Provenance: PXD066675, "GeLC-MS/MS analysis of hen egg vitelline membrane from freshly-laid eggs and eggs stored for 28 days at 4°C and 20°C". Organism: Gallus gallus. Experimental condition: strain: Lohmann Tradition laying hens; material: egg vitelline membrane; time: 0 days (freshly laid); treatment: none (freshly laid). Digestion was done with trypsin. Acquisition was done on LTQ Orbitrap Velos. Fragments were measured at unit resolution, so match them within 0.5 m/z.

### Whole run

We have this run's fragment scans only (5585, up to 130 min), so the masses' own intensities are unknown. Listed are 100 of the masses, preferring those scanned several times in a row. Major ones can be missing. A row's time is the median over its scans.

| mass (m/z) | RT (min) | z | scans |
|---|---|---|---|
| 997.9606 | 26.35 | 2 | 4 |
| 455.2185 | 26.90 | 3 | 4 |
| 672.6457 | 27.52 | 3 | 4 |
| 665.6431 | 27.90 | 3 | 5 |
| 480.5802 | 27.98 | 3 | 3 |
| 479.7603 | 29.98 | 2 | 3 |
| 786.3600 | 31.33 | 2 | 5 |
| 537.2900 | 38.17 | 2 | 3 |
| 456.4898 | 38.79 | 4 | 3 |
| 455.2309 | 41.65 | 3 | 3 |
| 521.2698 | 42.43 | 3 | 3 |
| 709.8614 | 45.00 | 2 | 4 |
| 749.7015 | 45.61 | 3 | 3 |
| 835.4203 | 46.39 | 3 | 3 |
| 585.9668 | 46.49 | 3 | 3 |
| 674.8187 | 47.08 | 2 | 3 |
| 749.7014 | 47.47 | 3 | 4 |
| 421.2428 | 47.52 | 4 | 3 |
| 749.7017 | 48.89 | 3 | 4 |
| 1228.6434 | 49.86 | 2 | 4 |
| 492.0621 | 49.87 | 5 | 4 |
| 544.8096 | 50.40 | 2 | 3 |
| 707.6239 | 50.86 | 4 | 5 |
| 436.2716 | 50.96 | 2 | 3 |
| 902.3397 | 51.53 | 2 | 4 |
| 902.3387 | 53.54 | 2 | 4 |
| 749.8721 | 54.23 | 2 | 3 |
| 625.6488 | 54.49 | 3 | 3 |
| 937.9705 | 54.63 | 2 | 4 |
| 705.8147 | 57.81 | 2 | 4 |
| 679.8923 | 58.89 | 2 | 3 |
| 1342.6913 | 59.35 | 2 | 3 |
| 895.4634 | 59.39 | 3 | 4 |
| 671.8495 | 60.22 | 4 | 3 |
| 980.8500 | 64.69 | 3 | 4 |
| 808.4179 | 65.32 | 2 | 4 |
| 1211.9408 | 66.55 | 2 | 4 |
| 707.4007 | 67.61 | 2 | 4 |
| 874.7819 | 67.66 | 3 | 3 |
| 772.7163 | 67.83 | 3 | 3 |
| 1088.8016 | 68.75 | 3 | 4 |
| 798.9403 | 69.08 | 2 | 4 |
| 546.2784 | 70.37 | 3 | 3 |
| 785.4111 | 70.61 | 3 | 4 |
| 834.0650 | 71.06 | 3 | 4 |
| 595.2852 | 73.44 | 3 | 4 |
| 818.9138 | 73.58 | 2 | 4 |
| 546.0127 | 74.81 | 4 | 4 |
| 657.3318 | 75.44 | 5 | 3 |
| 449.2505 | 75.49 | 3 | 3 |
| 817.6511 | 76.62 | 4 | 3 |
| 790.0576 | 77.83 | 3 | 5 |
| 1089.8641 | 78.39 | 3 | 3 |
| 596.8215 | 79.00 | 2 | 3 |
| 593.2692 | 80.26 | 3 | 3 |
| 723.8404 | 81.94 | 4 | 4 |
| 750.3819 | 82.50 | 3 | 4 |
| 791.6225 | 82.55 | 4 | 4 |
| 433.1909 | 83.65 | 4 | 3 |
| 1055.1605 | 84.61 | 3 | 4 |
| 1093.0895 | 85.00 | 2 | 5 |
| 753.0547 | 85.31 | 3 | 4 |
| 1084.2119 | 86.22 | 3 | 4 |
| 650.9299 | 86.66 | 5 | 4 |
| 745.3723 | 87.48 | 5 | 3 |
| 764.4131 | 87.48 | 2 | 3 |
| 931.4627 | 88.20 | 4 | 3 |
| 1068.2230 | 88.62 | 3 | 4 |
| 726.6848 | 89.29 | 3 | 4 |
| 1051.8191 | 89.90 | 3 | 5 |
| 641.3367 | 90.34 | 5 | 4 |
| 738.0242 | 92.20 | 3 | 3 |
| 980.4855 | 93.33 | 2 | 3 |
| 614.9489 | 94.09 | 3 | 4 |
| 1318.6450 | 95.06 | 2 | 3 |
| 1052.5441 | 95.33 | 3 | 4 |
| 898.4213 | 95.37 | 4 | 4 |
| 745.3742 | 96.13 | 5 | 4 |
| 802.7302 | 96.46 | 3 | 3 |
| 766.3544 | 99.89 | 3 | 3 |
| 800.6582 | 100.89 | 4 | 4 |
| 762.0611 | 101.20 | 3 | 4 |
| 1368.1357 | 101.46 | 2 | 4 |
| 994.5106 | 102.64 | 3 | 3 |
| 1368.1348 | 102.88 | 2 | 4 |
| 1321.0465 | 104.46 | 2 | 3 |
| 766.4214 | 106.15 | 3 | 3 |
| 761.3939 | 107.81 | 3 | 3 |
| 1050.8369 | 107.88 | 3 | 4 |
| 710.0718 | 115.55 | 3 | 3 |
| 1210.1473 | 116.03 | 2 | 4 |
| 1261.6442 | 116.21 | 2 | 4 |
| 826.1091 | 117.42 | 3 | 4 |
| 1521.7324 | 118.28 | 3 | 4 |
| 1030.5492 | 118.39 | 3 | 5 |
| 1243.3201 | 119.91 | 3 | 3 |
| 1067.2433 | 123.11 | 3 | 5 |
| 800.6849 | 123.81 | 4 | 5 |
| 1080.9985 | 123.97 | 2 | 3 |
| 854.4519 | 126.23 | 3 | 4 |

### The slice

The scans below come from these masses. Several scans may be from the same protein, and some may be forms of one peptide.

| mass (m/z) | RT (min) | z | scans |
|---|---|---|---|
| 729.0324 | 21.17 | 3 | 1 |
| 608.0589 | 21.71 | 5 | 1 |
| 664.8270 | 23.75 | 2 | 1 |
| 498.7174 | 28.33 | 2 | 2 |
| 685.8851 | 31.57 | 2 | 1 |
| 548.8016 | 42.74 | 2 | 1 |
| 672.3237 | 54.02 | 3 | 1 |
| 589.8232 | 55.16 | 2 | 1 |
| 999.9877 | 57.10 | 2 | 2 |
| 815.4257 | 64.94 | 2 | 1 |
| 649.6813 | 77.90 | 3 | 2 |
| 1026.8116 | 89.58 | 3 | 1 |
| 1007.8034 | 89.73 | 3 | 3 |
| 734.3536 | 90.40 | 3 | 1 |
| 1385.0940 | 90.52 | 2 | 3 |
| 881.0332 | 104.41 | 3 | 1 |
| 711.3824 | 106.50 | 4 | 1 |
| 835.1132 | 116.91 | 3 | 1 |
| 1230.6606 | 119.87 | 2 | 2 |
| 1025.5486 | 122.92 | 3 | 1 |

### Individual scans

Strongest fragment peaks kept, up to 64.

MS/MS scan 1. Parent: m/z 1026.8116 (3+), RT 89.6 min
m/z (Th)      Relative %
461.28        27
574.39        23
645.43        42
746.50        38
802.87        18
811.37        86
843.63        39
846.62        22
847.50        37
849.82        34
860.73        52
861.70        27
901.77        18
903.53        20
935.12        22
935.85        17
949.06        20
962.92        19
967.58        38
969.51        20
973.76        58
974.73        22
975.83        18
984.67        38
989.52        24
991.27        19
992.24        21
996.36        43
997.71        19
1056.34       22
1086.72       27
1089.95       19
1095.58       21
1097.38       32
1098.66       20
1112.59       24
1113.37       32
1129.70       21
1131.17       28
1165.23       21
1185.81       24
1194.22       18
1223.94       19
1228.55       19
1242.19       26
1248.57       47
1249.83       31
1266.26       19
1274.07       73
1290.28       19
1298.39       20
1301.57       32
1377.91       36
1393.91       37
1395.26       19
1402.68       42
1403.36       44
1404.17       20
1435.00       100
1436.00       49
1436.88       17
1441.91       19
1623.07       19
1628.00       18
Peak assignments: y3 +K(cam)TR 461.28 | y4 +L 574.39 | y5 +A 645.43 | y6 +T 746.50 | y7 +N 860.73 | y8 +L 973.76 | y10 +C(cam)D 1248.57 | y11 +E 1377.91 | y12 +G 1435.00 | y13(2+) +W 811.37 | y14(2+) +A 846.62 | y18(2+) 1129.70 | y20(2+) +C(cam)K 1274.07 | y20(3+) 849.82 | b9 1112.59 | b16(2+) 996.36 | y15-18(2+) 901.77 | b8-17 967.58 | b9-17 1095.58 | y7 isotope 861.70 | y8 isotope 974.73 | y12 isotope 1436.00
Rank 1: QFGAEC(cam)KYQFQAWGEC(cam)DLNTALK(cam)TR (likely, 70%); or none of these (long shot, 30%)
Protein: Pleiotrophin (PTN, P32760), if the peptide is right

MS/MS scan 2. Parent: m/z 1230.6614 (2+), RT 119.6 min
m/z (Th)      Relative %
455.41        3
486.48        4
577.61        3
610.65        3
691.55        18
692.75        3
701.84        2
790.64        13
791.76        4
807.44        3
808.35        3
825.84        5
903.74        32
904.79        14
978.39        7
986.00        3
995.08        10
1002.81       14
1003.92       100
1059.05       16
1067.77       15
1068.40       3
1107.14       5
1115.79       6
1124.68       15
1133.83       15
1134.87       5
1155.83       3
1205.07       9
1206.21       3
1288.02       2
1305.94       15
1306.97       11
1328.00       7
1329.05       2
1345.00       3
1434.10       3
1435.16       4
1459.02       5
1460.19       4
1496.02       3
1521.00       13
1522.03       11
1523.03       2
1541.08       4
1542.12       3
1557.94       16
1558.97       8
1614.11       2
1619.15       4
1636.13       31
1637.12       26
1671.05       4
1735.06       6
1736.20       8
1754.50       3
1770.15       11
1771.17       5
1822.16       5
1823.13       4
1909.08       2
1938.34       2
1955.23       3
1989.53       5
Peak assignments: y5 577.61 | y6 +N 691.55 | y7 +V 790.64 | y8 +L 903.74 | y9 +V 1002.81 | y10 +M 1133.83 | y11 +A 1205.07 | y12 +T 1305.94 | y13 +Q 1434.10 | y14 +S 1521.00 | y15 +D 1636.13 | y16 +V 1735.06 | y17 +S 1822.16 | y18 +S 1909.08 | y19(2+) +P 1003.92 | y20(2+) +Q 1067.77 | b4 455.41 | b11 1155.83 | b15 1557.94 | b16 +L 1671.05 | b17 +V 1770.15 | b19 +NA 1955.23 | y10-18 1115.79 | y12-18 1288.02 | y15-17 1619.15 | y7 isotope 791.76 | y8 isotope 904.79 | y10 isotope 1134.87 | y11 isotope 1206.21 | y12 isotope 1306.97 | y14 isotope 1522.03 | b15 isotope 1558.97 | y15 isotope 1637.12 | y16 isotope 1736.20 | b17 isotope 1771.17 | y17 isotope 1823.13
Rank 1: NVLQPSSVDSQTAMVLVNAIVFK (near certain, 99%)
Protein: Ovalbumin (SERPINB14, P01012)

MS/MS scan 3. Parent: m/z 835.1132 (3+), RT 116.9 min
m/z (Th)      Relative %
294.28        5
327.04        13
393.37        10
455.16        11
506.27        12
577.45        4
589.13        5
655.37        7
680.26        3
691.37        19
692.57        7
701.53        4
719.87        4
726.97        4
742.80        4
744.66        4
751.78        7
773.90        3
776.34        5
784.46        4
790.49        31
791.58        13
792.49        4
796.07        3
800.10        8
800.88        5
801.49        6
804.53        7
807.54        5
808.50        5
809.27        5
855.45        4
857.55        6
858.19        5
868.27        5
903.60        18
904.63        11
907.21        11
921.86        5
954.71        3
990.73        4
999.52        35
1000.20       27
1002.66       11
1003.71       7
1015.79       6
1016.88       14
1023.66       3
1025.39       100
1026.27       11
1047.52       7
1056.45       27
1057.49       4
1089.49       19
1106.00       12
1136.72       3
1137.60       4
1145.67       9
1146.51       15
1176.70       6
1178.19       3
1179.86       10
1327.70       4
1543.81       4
Peak assignments: y2 +FK 294.28 | y3 +V 393.37 | y4 +I 506.27 | y5 +A 577.45 | y6 +N 691.37 | y7 +V 790.49 | y8 +L 903.60 | y9 +V 1002.66 | y21(2+) 1145.67 | b16(2+) 857.55 | b17(2+) +V 907.21 | b19(2+) +NA 999.52 | b20(2+) +I 1056.45 | b21(2+) +V 1106.00 | y21-18(2+) 1136.72 | y7 isotope 791.58 | y8 isotope 904.63
Rank 1: NVRQPSSVDSQTAMVLVNAIVFK (near certain, 99%)
Protein: a variant or close relative of Ovalbumin (SERPINB14, P01012)

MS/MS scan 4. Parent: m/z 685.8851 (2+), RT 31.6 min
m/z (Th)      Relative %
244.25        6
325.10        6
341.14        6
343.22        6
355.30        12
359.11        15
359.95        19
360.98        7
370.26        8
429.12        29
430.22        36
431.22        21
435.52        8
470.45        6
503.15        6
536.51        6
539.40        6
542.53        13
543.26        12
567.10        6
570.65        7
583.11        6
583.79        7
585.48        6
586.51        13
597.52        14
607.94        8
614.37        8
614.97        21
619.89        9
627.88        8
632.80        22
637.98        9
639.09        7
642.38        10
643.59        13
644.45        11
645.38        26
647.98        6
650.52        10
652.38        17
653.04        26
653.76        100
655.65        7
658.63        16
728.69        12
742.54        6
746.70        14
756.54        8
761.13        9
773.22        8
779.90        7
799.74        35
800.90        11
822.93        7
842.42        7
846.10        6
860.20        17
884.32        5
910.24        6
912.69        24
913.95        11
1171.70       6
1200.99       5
Peak assignments: y2 +PK 244.25 | y5 +IKG 542.53 | y6 +T 643.59 | y7 +V 742.54 | y8 +G 799.74 | y9 +L 912.69 | y11(2+) +GD 543.26 | y12 +S 1171.70 | y12(2+) 586.51 | y13(2+) +G 614.97 | y14(2+) +A 650.52 | b9 728.69 | y8 isotope 800.90
Rank 1: AAGSGDLGVTIKGPK (near certain, 99%)
Protein: Filamin B (FLNB, A0A1D5NYG3)

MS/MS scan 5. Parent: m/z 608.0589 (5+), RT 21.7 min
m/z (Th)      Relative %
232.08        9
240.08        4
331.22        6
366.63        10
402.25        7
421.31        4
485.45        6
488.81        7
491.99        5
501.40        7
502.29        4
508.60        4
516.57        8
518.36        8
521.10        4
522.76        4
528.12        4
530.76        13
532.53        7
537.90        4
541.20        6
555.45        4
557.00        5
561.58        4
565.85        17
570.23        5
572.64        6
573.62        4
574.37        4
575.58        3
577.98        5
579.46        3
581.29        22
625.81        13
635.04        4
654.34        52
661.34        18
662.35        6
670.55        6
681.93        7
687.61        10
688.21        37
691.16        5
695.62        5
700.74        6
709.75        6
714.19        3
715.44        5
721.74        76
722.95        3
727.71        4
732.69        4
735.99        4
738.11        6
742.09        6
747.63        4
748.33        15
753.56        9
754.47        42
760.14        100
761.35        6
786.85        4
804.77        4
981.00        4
Peak assignments: y17(3+) 654.34 | y19(3+) +TT 721.74 | b2 +(pyro)-QK 240.08 | b4 +TC(cam) 501.40 | b5 +C(cam) 661.34 | y20(3+) or b6 760.14 | b5 isotope 662.35
Rank 1: (pyro)-QKTC(cam)C(cam)VDTTSDFHTC(cam)QDKGGHC(cam)VSPK (near certain, 98%)
Protein: Gallinacin-11 (GAL11, Q6IV20)

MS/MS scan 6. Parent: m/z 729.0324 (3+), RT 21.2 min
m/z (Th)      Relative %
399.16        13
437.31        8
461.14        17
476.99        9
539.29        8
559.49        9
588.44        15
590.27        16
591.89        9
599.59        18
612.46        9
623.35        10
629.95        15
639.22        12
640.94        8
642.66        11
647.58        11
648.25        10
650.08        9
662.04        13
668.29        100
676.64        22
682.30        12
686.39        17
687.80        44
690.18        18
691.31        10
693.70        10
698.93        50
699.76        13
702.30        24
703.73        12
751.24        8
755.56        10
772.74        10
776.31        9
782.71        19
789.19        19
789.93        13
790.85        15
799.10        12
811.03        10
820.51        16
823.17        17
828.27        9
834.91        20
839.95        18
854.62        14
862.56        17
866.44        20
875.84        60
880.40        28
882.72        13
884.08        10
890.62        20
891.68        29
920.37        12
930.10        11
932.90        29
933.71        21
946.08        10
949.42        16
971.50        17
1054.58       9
Peak assignments: y4 461.14 | y6 +SK 676.64 | y8 +TI 890.62 | y13(2+) 782.71 | y14(2+) +D 839.95 | y15(2+) +A 875.84 | y16(2+) +N 932.90 | b12(2+) 698.93 | b13(2+) +I 755.56 | b14(2+) +S 799.10 | b9-18(2+) 539.29
Rank 1: ALHNADC(cam)QK(cam)TVTISKPC(cam)GK (toss-up, 45%); or ALHNAD(cam)C(cam)QKTVTISKPC(cam)GK (long shot, 25%); or none of these (long shot, 30%)
Protein: Pleiotrophin (PTN, P32760), if the peptide is right

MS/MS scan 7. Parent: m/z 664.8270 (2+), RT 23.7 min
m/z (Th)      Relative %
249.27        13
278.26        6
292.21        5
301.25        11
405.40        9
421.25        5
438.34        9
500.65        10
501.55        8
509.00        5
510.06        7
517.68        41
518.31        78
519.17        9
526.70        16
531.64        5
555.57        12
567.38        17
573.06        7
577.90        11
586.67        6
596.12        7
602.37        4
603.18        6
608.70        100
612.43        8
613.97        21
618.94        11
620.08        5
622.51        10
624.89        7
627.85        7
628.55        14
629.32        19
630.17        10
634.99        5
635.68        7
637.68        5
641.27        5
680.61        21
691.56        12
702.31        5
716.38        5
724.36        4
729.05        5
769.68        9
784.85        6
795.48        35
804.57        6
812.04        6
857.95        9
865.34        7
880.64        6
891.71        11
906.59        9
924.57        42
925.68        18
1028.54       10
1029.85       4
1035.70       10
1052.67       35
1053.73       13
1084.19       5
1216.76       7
Peak assignments: y3 +GPK 301.25 | y4 +H 438.34 | y5 +E 567.38 | y6 +L 680.61 | y7 +D 795.48 | y8 +E 924.57 | y9 +Q 1052.67 | y10(2+) +Y 608.70 | b3 +IYQ 405.40 | b7 891.71 | b8 +H 1028.54 | y4-17 421.25 | y8-18 906.59 | a2 249.27 | y8 isotope 925.68 | y9 isotope 1053.73
Rank 1: IYQEDLEHGPK (near certain, 99%)
Protein: Alpha-2-macroglobulin like 1 (A2ML1, A0A8V0ZQ48)

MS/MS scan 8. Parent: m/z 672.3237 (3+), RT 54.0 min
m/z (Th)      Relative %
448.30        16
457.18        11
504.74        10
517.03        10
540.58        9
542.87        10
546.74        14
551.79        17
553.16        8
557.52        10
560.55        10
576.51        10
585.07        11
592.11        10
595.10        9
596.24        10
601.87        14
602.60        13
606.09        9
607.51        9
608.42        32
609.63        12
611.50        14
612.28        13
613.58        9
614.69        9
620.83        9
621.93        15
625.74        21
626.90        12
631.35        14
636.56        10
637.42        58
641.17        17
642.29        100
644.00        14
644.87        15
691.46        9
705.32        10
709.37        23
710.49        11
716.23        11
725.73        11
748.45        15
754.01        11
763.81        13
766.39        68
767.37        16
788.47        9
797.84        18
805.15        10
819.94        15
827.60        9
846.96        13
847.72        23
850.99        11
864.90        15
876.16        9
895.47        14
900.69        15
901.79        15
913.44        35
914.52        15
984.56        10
Peak assignments: y3 +SWR 448.30 | y4 +C(cam) 608.42 | y5 +T 709.37 | y6 +G 766.39 | y7 +F 913.44 | y8 +A 984.56 | y10(2+) +FA 601.87 | y14(2+) 850.99 | y15(2+) +V 900.69 | b10(2+) 551.79 | y7-18 895.47 | y5 isotope 710.49 | y6 isotope 767.37 | y7 isotope 914.52
Rank 1: SKVC(cam)P(ox)KPFAAFGTC(cam)SWR (toss-up, 45%); or SKVC(cam)PKP(ox)FAAFGTC(cam)SWR (long shot, 25%); or none of these (long shot, 30%)
Protein: Gallinacin-11 (GAL11, Q6IV20), if the peptide is right

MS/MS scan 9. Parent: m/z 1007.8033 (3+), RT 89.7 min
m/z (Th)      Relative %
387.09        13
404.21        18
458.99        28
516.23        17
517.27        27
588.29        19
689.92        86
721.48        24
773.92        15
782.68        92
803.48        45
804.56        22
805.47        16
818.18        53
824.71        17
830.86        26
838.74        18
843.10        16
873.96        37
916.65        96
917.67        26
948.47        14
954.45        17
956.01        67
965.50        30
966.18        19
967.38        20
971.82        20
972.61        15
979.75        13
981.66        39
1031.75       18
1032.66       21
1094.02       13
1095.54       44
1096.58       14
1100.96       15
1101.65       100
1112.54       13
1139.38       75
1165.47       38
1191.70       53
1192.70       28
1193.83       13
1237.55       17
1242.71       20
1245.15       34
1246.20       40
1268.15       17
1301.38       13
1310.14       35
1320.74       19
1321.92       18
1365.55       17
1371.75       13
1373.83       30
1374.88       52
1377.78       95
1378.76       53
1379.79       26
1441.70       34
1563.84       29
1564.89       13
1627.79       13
Peak assignments: y7 803.48 | y8 +L 916.65 | y8(2+) 458.99 | y9 +D 1031.75 | y10 +C(cam) 1191.70 | y11 +E 1320.74 | y12 +G 1377.78 | y13 +W 1563.84 | y13(2+) 782.68 | y14(2+) +A 818.18 | y19(2+) 1165.47 | y20(2+) +C(cam) 1245.15 | y20(3+) 830.86 | y24(3+) 965.50 | b9 1112.54 | b8-17 967.38 | b9-17 1095.54 | b13-17 1627.79 | b4 or y3 404.21 | y18(2+) or b18-18(2+) 1100.96 | y23(2+) or b23(2+) 1373.83 | y7 isotope 804.56 | y8 isotope 917.67 | b9-17 isotope 1096.58 | y10 isotope 1192.70 | y11 isotope 1321.92 | y12 isotope 1378.76 | y13 isotope 1564.89
Rank 1: QFGAEC(cam)KYQFQAWGEC(cam)DLNTALKTR (near certain, 99%)
Protein: Pleiotrophin (PTN, P32760)

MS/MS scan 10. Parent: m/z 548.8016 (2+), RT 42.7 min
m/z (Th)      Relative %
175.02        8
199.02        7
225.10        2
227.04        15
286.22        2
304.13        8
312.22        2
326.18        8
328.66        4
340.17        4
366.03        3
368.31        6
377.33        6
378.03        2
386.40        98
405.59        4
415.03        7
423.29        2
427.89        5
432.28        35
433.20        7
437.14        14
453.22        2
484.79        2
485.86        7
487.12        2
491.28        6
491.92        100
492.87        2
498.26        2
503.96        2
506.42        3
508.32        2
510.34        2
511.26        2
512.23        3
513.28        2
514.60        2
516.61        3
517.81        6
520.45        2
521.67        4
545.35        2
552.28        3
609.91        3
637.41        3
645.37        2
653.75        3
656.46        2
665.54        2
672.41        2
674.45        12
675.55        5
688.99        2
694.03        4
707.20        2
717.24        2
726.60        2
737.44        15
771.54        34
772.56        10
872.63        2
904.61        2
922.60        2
Peak assignments: y1 +R 175.02 | y2 +E 304.13 | y3 +K 432.28 | y4 +I 545.35 | y5 +E 674.45 | y6 +P 771.54 | y6(2+) 386.40 | y7(2+) +T 437.14 | b3 +(pyro)-QLT 326.18 | b4 +P 423.29 | b5 +E 552.28 | b6 +I 665.54 | b8 +KE 922.60 | y5-18 656.46 | y3 isotope 433.20 | y5 isotope 675.55 | y6 isotope 772.56
Rank 1: (pyro)-QLTPEIKER (near certain, 99%)
Protein: Alpha-2-macroglobulin like 1 (A2ML1, A0A8V0ZQ48)

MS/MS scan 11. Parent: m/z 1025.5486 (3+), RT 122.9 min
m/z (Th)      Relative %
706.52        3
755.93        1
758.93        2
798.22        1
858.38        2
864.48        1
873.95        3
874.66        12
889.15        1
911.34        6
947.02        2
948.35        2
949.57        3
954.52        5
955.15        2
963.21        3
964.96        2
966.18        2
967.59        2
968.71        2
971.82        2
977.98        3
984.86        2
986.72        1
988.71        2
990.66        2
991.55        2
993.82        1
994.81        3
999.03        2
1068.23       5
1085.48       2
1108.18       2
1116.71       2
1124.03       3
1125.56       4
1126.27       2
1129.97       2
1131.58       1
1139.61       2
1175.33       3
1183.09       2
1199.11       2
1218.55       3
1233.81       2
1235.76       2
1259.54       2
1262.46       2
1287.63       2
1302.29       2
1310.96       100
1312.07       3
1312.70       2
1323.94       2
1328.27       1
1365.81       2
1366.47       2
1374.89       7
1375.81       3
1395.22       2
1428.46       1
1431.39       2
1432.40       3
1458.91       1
Peak assignments: y19(2+) 1068.23 | y20(2+) +D 1125.56 | y21(2+) +V 1175.33 | y22(2+) +S 1218.55 | y23(2+) +S 1262.46 | y24(2+) +P 1310.96 | y25(2+) +Q 1374.89 | y26(2+) +L 1431.39
Rank 1: NVLQPSSVDSQ(deam)TAMVLVNAIVFKGLWEK (toss-up, 45%); or NVLQPSSVDSQTAMVLVN(deam)AIVFKGLWEK (long shot, 25%); or none of these (long shot, 30%)
Protein: Ovalbumin (SERPINB14, P01012), if the peptide is right

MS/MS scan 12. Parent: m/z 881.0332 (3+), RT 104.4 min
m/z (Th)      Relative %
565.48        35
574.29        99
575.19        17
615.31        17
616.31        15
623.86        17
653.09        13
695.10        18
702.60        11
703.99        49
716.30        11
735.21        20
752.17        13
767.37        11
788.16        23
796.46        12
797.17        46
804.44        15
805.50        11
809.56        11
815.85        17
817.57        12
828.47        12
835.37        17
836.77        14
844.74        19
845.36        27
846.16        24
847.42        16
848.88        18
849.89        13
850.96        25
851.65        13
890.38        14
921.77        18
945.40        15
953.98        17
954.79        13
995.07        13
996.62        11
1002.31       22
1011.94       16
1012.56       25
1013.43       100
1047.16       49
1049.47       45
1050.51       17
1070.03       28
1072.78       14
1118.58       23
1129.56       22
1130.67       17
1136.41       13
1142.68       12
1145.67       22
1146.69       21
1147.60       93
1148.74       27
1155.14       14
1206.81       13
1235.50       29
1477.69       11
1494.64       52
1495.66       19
Peak assignments: y8 835.37 | y10 +TN 1050.51 | y11 +P 1147.60 | y11(2+) 574.29 | y12(2+) +V 623.86 | y13(2+) +C(cam) 703.99 | y15(2+) +SV 797.17 | y17(2+) +QW 953.98 | y18(2+) +W 1047.16 | b6 735.21 | b8 +QW 1049.47 | b9 +S 1136.41 | b10 +V 1235.50 | b12 +C(cam)V 1494.64 | b13(2+) +P 796.46 | b18(2+) 1070.03 | b20(2+) +GL 1155.14 | y11-18(2+) 565.48 | b7-18 845.36 | y11 isotope 1148.74 | b12 isotope 1495.66
Rank 1: SDC(cam)GEWQWSVC(cam)VPTNGDC(cam)GLGTR (very likely, 90%)
Protein: Pleiotrophin (PTN, P32760)

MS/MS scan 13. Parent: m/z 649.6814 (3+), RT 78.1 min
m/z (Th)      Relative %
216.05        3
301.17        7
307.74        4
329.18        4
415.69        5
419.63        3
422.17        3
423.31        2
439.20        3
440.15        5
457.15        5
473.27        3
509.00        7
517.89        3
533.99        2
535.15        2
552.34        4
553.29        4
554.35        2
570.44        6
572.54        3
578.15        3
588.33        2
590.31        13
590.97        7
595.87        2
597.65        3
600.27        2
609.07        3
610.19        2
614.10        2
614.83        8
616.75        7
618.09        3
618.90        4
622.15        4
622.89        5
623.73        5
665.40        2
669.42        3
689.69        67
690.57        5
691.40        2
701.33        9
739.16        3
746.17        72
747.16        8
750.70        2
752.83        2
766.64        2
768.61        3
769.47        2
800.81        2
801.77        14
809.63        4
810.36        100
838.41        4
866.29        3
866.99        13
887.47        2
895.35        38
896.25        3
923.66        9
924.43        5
Peak assignments: y10(2+) 590.31 | y12(2+) +VV 689.69 | y13(2+) +L 746.17 | y14(2+) +Q 810.36 | y16(2+) +GL 895.35 | y17(2+) +G 923.66 | b3 +TGG 216.05 | b4 +L 329.18 | b6 +QL 570.44 | b7 +V 669.42 | b8 +V 768.61
Rank 1: TGGLQLVVYADTDSVRPR (near certain, 99%)
Protein: Vitellogenin-2 (VTG2, P02845)

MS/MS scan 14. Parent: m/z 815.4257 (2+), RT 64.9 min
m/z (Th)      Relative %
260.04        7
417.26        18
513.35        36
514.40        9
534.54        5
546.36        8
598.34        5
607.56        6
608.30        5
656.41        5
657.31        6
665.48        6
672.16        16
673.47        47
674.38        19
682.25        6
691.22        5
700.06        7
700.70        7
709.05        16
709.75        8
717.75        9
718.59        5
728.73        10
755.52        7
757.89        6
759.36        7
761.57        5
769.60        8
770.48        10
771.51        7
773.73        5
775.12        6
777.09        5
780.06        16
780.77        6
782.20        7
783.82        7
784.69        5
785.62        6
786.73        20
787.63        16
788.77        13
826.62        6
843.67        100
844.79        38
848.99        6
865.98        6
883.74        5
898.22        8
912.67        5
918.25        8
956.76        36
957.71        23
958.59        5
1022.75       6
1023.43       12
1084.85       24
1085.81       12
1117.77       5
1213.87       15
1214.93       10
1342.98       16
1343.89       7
Peak assignments: y4 513.35 | y5 +C(cam) 673.47 | y6 +L 786.73 | y7 +G 843.67 | y8 +L 956.76 | y9 +Q 1084.85 | y10 +E 1213.87 | y10(2+) 607.56 | y11 +E 1342.98 | y11(2+) 672.16 | b3 +C(pam)LE 417.26 | b4 +E 546.36 | b9 1117.77 | b5-17 657.31 | b6-17 770.48 | y12(2+) or b12(2+) 728.73 | b6-18 or y6-17 769.60 | y4 isotope 514.40 | y7 isotope 844.79 | y9 isotope 1085.81 | y10 isotope 1214.93 | y11 isotope 1343.89
Rank 1: C(pam)LEEQLGLC(cam)PLKR (likely, 75%); or none of these (long shot, 25%)
Protein: Gallinacin-11 (GAL11, Q6IV20), if the peptide is right

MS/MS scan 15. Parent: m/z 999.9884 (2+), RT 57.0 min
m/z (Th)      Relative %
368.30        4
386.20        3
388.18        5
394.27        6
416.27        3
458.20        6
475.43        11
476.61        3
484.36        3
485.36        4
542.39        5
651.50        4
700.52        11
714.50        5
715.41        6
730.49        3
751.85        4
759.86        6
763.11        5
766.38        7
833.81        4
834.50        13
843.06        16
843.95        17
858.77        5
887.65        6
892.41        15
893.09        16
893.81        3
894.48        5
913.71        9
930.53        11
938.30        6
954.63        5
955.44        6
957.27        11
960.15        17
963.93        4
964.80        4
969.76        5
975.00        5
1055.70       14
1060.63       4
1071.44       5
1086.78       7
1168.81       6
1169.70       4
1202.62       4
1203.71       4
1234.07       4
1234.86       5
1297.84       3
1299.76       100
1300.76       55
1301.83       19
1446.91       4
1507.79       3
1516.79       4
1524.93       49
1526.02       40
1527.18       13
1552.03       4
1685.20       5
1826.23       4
Peak assignments: y6 766.38 | y7 +F 913.71 | y9 +AA 1055.70 | y10 +F 1202.62 | y11 +P 1299.76 | y12(2+) +K 714.50 | y13 +P 1524.93 | y13(2+) 763.11 | y14(2+) +C(cam) 843.06 | y15(2+) +V 892.41 | b4 475.43 | b6 +PK 700.52 | b10 1086.78 | b14 1552.03 | y13-17 1507.79 | b4 isotope 476.61 | y11 isotope 1300.76 | y13 isotope 1526.02
Rank 1: SKVC(cam)PKPFAAFGTC(cam)SWR (near certain, 99%)
Protein: Gallinacin-11 (GAL11, Q6IV20)

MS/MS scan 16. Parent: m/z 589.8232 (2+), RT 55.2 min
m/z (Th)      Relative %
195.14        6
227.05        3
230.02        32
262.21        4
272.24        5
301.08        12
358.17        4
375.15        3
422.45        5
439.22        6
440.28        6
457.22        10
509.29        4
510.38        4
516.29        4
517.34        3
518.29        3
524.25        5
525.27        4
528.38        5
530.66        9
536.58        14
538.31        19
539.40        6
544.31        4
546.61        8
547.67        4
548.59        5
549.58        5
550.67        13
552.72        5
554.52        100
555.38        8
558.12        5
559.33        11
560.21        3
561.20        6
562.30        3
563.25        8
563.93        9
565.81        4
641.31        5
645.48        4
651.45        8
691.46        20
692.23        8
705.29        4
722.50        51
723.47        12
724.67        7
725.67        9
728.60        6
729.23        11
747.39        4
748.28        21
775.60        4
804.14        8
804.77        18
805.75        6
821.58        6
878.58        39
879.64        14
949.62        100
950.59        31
Peak assignments: y2 +DK 262.21 | y3 +L 375.15 | y4 +Y 538.31 | y5 +I 651.45 | y6 +A 722.50 | y7 +V 821.58 | y8 +G 878.58 | y9 +A 949.62 | b2 +TQ 230.02 | b3 +A 301.08 | b5 +GV 457.22 | b6 +A 528.38 | b7 +I 641.31 | b5-18 439.22 | b5-17 440.28 | y6 isotope 723.47 | y8 isotope 879.64 | y9 isotope 950.59
Rank 1: TQAGVAIYLDK (near certain, 99%)
Protein: Alpha-2-macroglobulin like 1 (A2ML1, A0A8V0ZQ48)

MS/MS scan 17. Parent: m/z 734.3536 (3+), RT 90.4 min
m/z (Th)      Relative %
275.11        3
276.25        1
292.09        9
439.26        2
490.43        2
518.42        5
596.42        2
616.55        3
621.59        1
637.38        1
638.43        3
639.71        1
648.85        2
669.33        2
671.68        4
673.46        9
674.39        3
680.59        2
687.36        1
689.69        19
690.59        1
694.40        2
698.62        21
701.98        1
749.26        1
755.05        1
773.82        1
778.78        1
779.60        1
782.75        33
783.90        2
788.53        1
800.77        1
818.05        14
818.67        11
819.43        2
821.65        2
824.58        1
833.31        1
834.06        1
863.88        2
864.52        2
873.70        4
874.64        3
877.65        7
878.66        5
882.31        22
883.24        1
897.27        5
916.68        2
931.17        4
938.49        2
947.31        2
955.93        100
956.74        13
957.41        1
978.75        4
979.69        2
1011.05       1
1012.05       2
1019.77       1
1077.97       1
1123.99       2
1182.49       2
Against scan 9, the neutral mass is about 820.35 Da lighter. Recurring here: scan 9's y13(2+) and y14(2+). Shifted by that mass: scan 9's b9 to 292.09 (b2 here).
Peak assignments: y13(2+) 782.75 | y14(2+) +A 818.05 | y15(2+) +Q 882.31 | y16(2+) +F 955.93 | b2 +YQ 292.09 | b3 +F 439.26 | b5 +QA 638.43 | b2-17 275.11 | y12(2+) or y6 689.69
Rank 1: YQFQAWGEC(cam)DLNTALKTR (near certain, 99%)
Protein: Pleiotrophin (PTN, P32760)

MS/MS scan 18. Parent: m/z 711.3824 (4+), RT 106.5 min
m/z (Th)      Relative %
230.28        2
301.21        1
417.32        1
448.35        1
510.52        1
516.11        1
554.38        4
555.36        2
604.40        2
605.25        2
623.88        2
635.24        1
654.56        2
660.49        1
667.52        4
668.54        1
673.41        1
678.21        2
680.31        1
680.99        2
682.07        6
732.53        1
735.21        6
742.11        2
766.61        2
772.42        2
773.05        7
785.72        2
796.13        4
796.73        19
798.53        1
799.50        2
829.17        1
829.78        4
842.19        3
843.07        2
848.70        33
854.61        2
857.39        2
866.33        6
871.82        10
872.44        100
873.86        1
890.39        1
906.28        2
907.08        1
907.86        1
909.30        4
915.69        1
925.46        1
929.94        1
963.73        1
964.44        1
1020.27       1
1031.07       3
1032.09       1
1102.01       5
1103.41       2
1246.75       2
Peak assignments: y4 554.38 | y5 +L 667.52 | y10(2+) 623.88 | y12(2+) +HV 742.11 | y13(2+) +S 785.72 | y14(2+) +L 842.19 | y18(2+) 1102.01 | y23(3+) 871.82 | b2 +TQ 230.28 | b13(2+) 680.99 | y4 isotope 555.36 | y5 isotope 668.54
Rank 1: TQAGVAIYLDKLSHVSETYVLHLER (near certain, 99%)
Protein: Alpha-2-macroglobulin like 1 (A2ML1, A0A8V0ZQ48)

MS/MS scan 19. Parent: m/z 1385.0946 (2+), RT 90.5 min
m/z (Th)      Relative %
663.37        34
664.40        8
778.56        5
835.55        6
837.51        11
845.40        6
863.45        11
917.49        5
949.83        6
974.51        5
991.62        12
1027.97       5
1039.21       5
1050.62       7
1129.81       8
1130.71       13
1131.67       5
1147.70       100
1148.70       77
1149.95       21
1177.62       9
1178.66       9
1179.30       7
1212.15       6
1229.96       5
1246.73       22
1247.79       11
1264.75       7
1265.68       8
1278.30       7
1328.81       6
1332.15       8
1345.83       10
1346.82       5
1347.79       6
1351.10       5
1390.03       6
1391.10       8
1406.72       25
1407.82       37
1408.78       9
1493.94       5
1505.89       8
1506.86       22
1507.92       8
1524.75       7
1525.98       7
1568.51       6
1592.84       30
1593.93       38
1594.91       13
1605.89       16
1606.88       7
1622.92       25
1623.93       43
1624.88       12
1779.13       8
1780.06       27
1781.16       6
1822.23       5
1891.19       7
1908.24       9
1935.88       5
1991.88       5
Relative to scan 12, the neutral mass is about 128.10 Da heavier. Shared peaks include scan 12's y8, y10 and y11. Shifted by that mass: that scan's b6 to 863.45 (b7 here), b8 to 1177.62 (b9 here), b9 to 1264.75 (b10 here), b12 to 1622.92 (b13 here).
Peak assignments: y6 663.37 | y7 +D 778.56 | y8 +G 835.55 | y10 +TN 1050.62 | y11 +P 1147.70 | y12 +V 1246.73 | y13 +C(cam) 1406.72 | y14 +V 1505.89 | y15 +S 1592.84 | b7 863.45 | b8 +Q 991.62 | b9 +W 1177.62 | b10 +S 1264.75 | b13 +VC(cam)V 1622.92 | b17 1991.88 | y11-17 1130.71 | b7-18 845.40 | b8-17 974.51 | b11-18 1345.83 | b13-17 1605.89 | y6 isotope 664.40 | y11-17 isotope 1131.67 | y11 isotope 1148.70 | y12 isotope 1247.79 | b13-17 isotope 1606.88
Rank 1: KSDC(cam)GEWQWSVC(cam)VPTNGDC(cam)GLGTR (near certain, 99%)
Protein: Pleiotrophin (PTN, P32760)

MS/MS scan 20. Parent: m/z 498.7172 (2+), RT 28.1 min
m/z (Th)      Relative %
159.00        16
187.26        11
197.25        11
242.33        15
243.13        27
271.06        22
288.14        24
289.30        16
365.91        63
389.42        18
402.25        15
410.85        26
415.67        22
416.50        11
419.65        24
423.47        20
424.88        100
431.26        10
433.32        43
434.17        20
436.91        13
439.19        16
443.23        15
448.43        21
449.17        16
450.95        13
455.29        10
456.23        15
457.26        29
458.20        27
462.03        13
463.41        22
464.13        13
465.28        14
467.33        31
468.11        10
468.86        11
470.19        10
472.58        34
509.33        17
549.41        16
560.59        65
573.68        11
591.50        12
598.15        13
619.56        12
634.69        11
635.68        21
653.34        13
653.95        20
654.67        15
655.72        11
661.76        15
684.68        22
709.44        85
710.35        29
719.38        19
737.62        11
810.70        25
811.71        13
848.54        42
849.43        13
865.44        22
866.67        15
Peak assignments: y3 +KEI 389.42 | y4 +C(cam) 549.41 | y5 +C(cam) 709.44 | b2 +WT 288.14 | b3 +C(cam) 448.43 | b6 +C(cam)KE 865.44 | b6(2+) 433.32 | b5-17 719.38 | y5 isotope 710.35
Rank 1: WTC(cam)C(cam)KEI (very likely, 95%)
Protein: Gallinacin-11 (GAL11, Q6IV20)

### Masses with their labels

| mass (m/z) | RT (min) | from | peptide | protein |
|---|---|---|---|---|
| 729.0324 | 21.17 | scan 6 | ALHNADC(cam)QK(cam)TVTISKPC(cam)GK (only a guess) | PTN, if the peptide is right |
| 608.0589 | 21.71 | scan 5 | (pyro)-QKTC(cam)C(cam)VDTTSDFHTC(cam)QDKGGHC(cam)VSPK | GAL11 |
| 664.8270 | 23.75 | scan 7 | IYQEDLEHGPK | A2ML1 |
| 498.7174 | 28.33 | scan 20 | WTC(cam)C(cam)KEI | GAL11 |
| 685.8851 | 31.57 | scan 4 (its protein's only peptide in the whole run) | AAGSGDLGVTIKGPK | FLNB (rests on one peptide) |
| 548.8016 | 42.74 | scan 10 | (pyro)-QLTPEIKER | A2ML1 |
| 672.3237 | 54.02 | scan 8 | SKVC(cam)P(ox)KPFAAFGTC(cam)SWR (only a guess) | GAL11, if the peptide is right |
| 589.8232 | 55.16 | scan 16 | TQAGVAIYLDK | A2ML1 |
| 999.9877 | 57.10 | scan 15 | SKVC(cam)PKPFAAFGTC(cam)SWR | GAL11 |
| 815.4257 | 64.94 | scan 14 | C(pam)LEEQLGLC(cam)PLKR (uncertain) | GAL11, if the peptide is right |
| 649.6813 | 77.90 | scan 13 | TGGLQLVVYADTDSVRPR | VTG2 |
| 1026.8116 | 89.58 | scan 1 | QFGAEC(cam)KYQFQAWGEC(cam)DLNTALK(cam)TR (uncertain) | PTN, if the peptide is right |
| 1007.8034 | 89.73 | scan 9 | QFGAEC(cam)KYQFQAWGEC(cam)DLNTALKTR | PTN |
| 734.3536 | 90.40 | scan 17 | YQFQAWGEC(cam)DLNTALKTR | PTN |
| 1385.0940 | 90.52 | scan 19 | KSDC(cam)GEWQWSVC(cam)VPTNGDC(cam)GLGTR | PTN |
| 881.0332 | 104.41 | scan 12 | SDC(cam)GEWQWSVC(cam)VPTNGDC(cam)GLGTR | PTN |
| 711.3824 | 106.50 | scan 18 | TQAGVAIYLDKLSHVSETYVLHLER | A2ML1 |
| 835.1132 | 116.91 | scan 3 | NVRQPSSVDSQTAMVLVNAIVFK | a variant or close relative of SERPINB14 |
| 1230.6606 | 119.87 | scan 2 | NVLQPSSVDSQTAMVLVNAIVFK | SERPINB14 |
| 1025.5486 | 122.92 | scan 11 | NVLQPSSVDSQ(deam)TAMVLVNAIVFKGLWEK (only a guess) | SERPINB14, if the peptide is right |

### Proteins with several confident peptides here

- Scans 2 and 3: 2 peptides of Ovalbumin (SERPINB14, P01012) or of its close relatives. Scan 11 may belong here too.
- Scans 5, 15 and 20: 3 peptides of Gallinacin-11 (GAL11, Q6IV20). These scans cover residues 40-82 and 98-104 of its 104 residues. Scans 8 and 14 may belong here too.
- Scans 7, 10, 16 and 18: 4 peptides of Alpha-2-macroglobulin like 1 (A2ML1, A0A8V0ZQ48). These scans cover residues 53-63, 568-576 and 971-995 of its 1028 residues.
- Scans 9, 12, 17 and 19: 4 peptides of Pleiotrophin (PTN, P32760). These scans cover residues 42-65 and 92-116 of its 165 residues. Scans 1 and 6 may belong here too.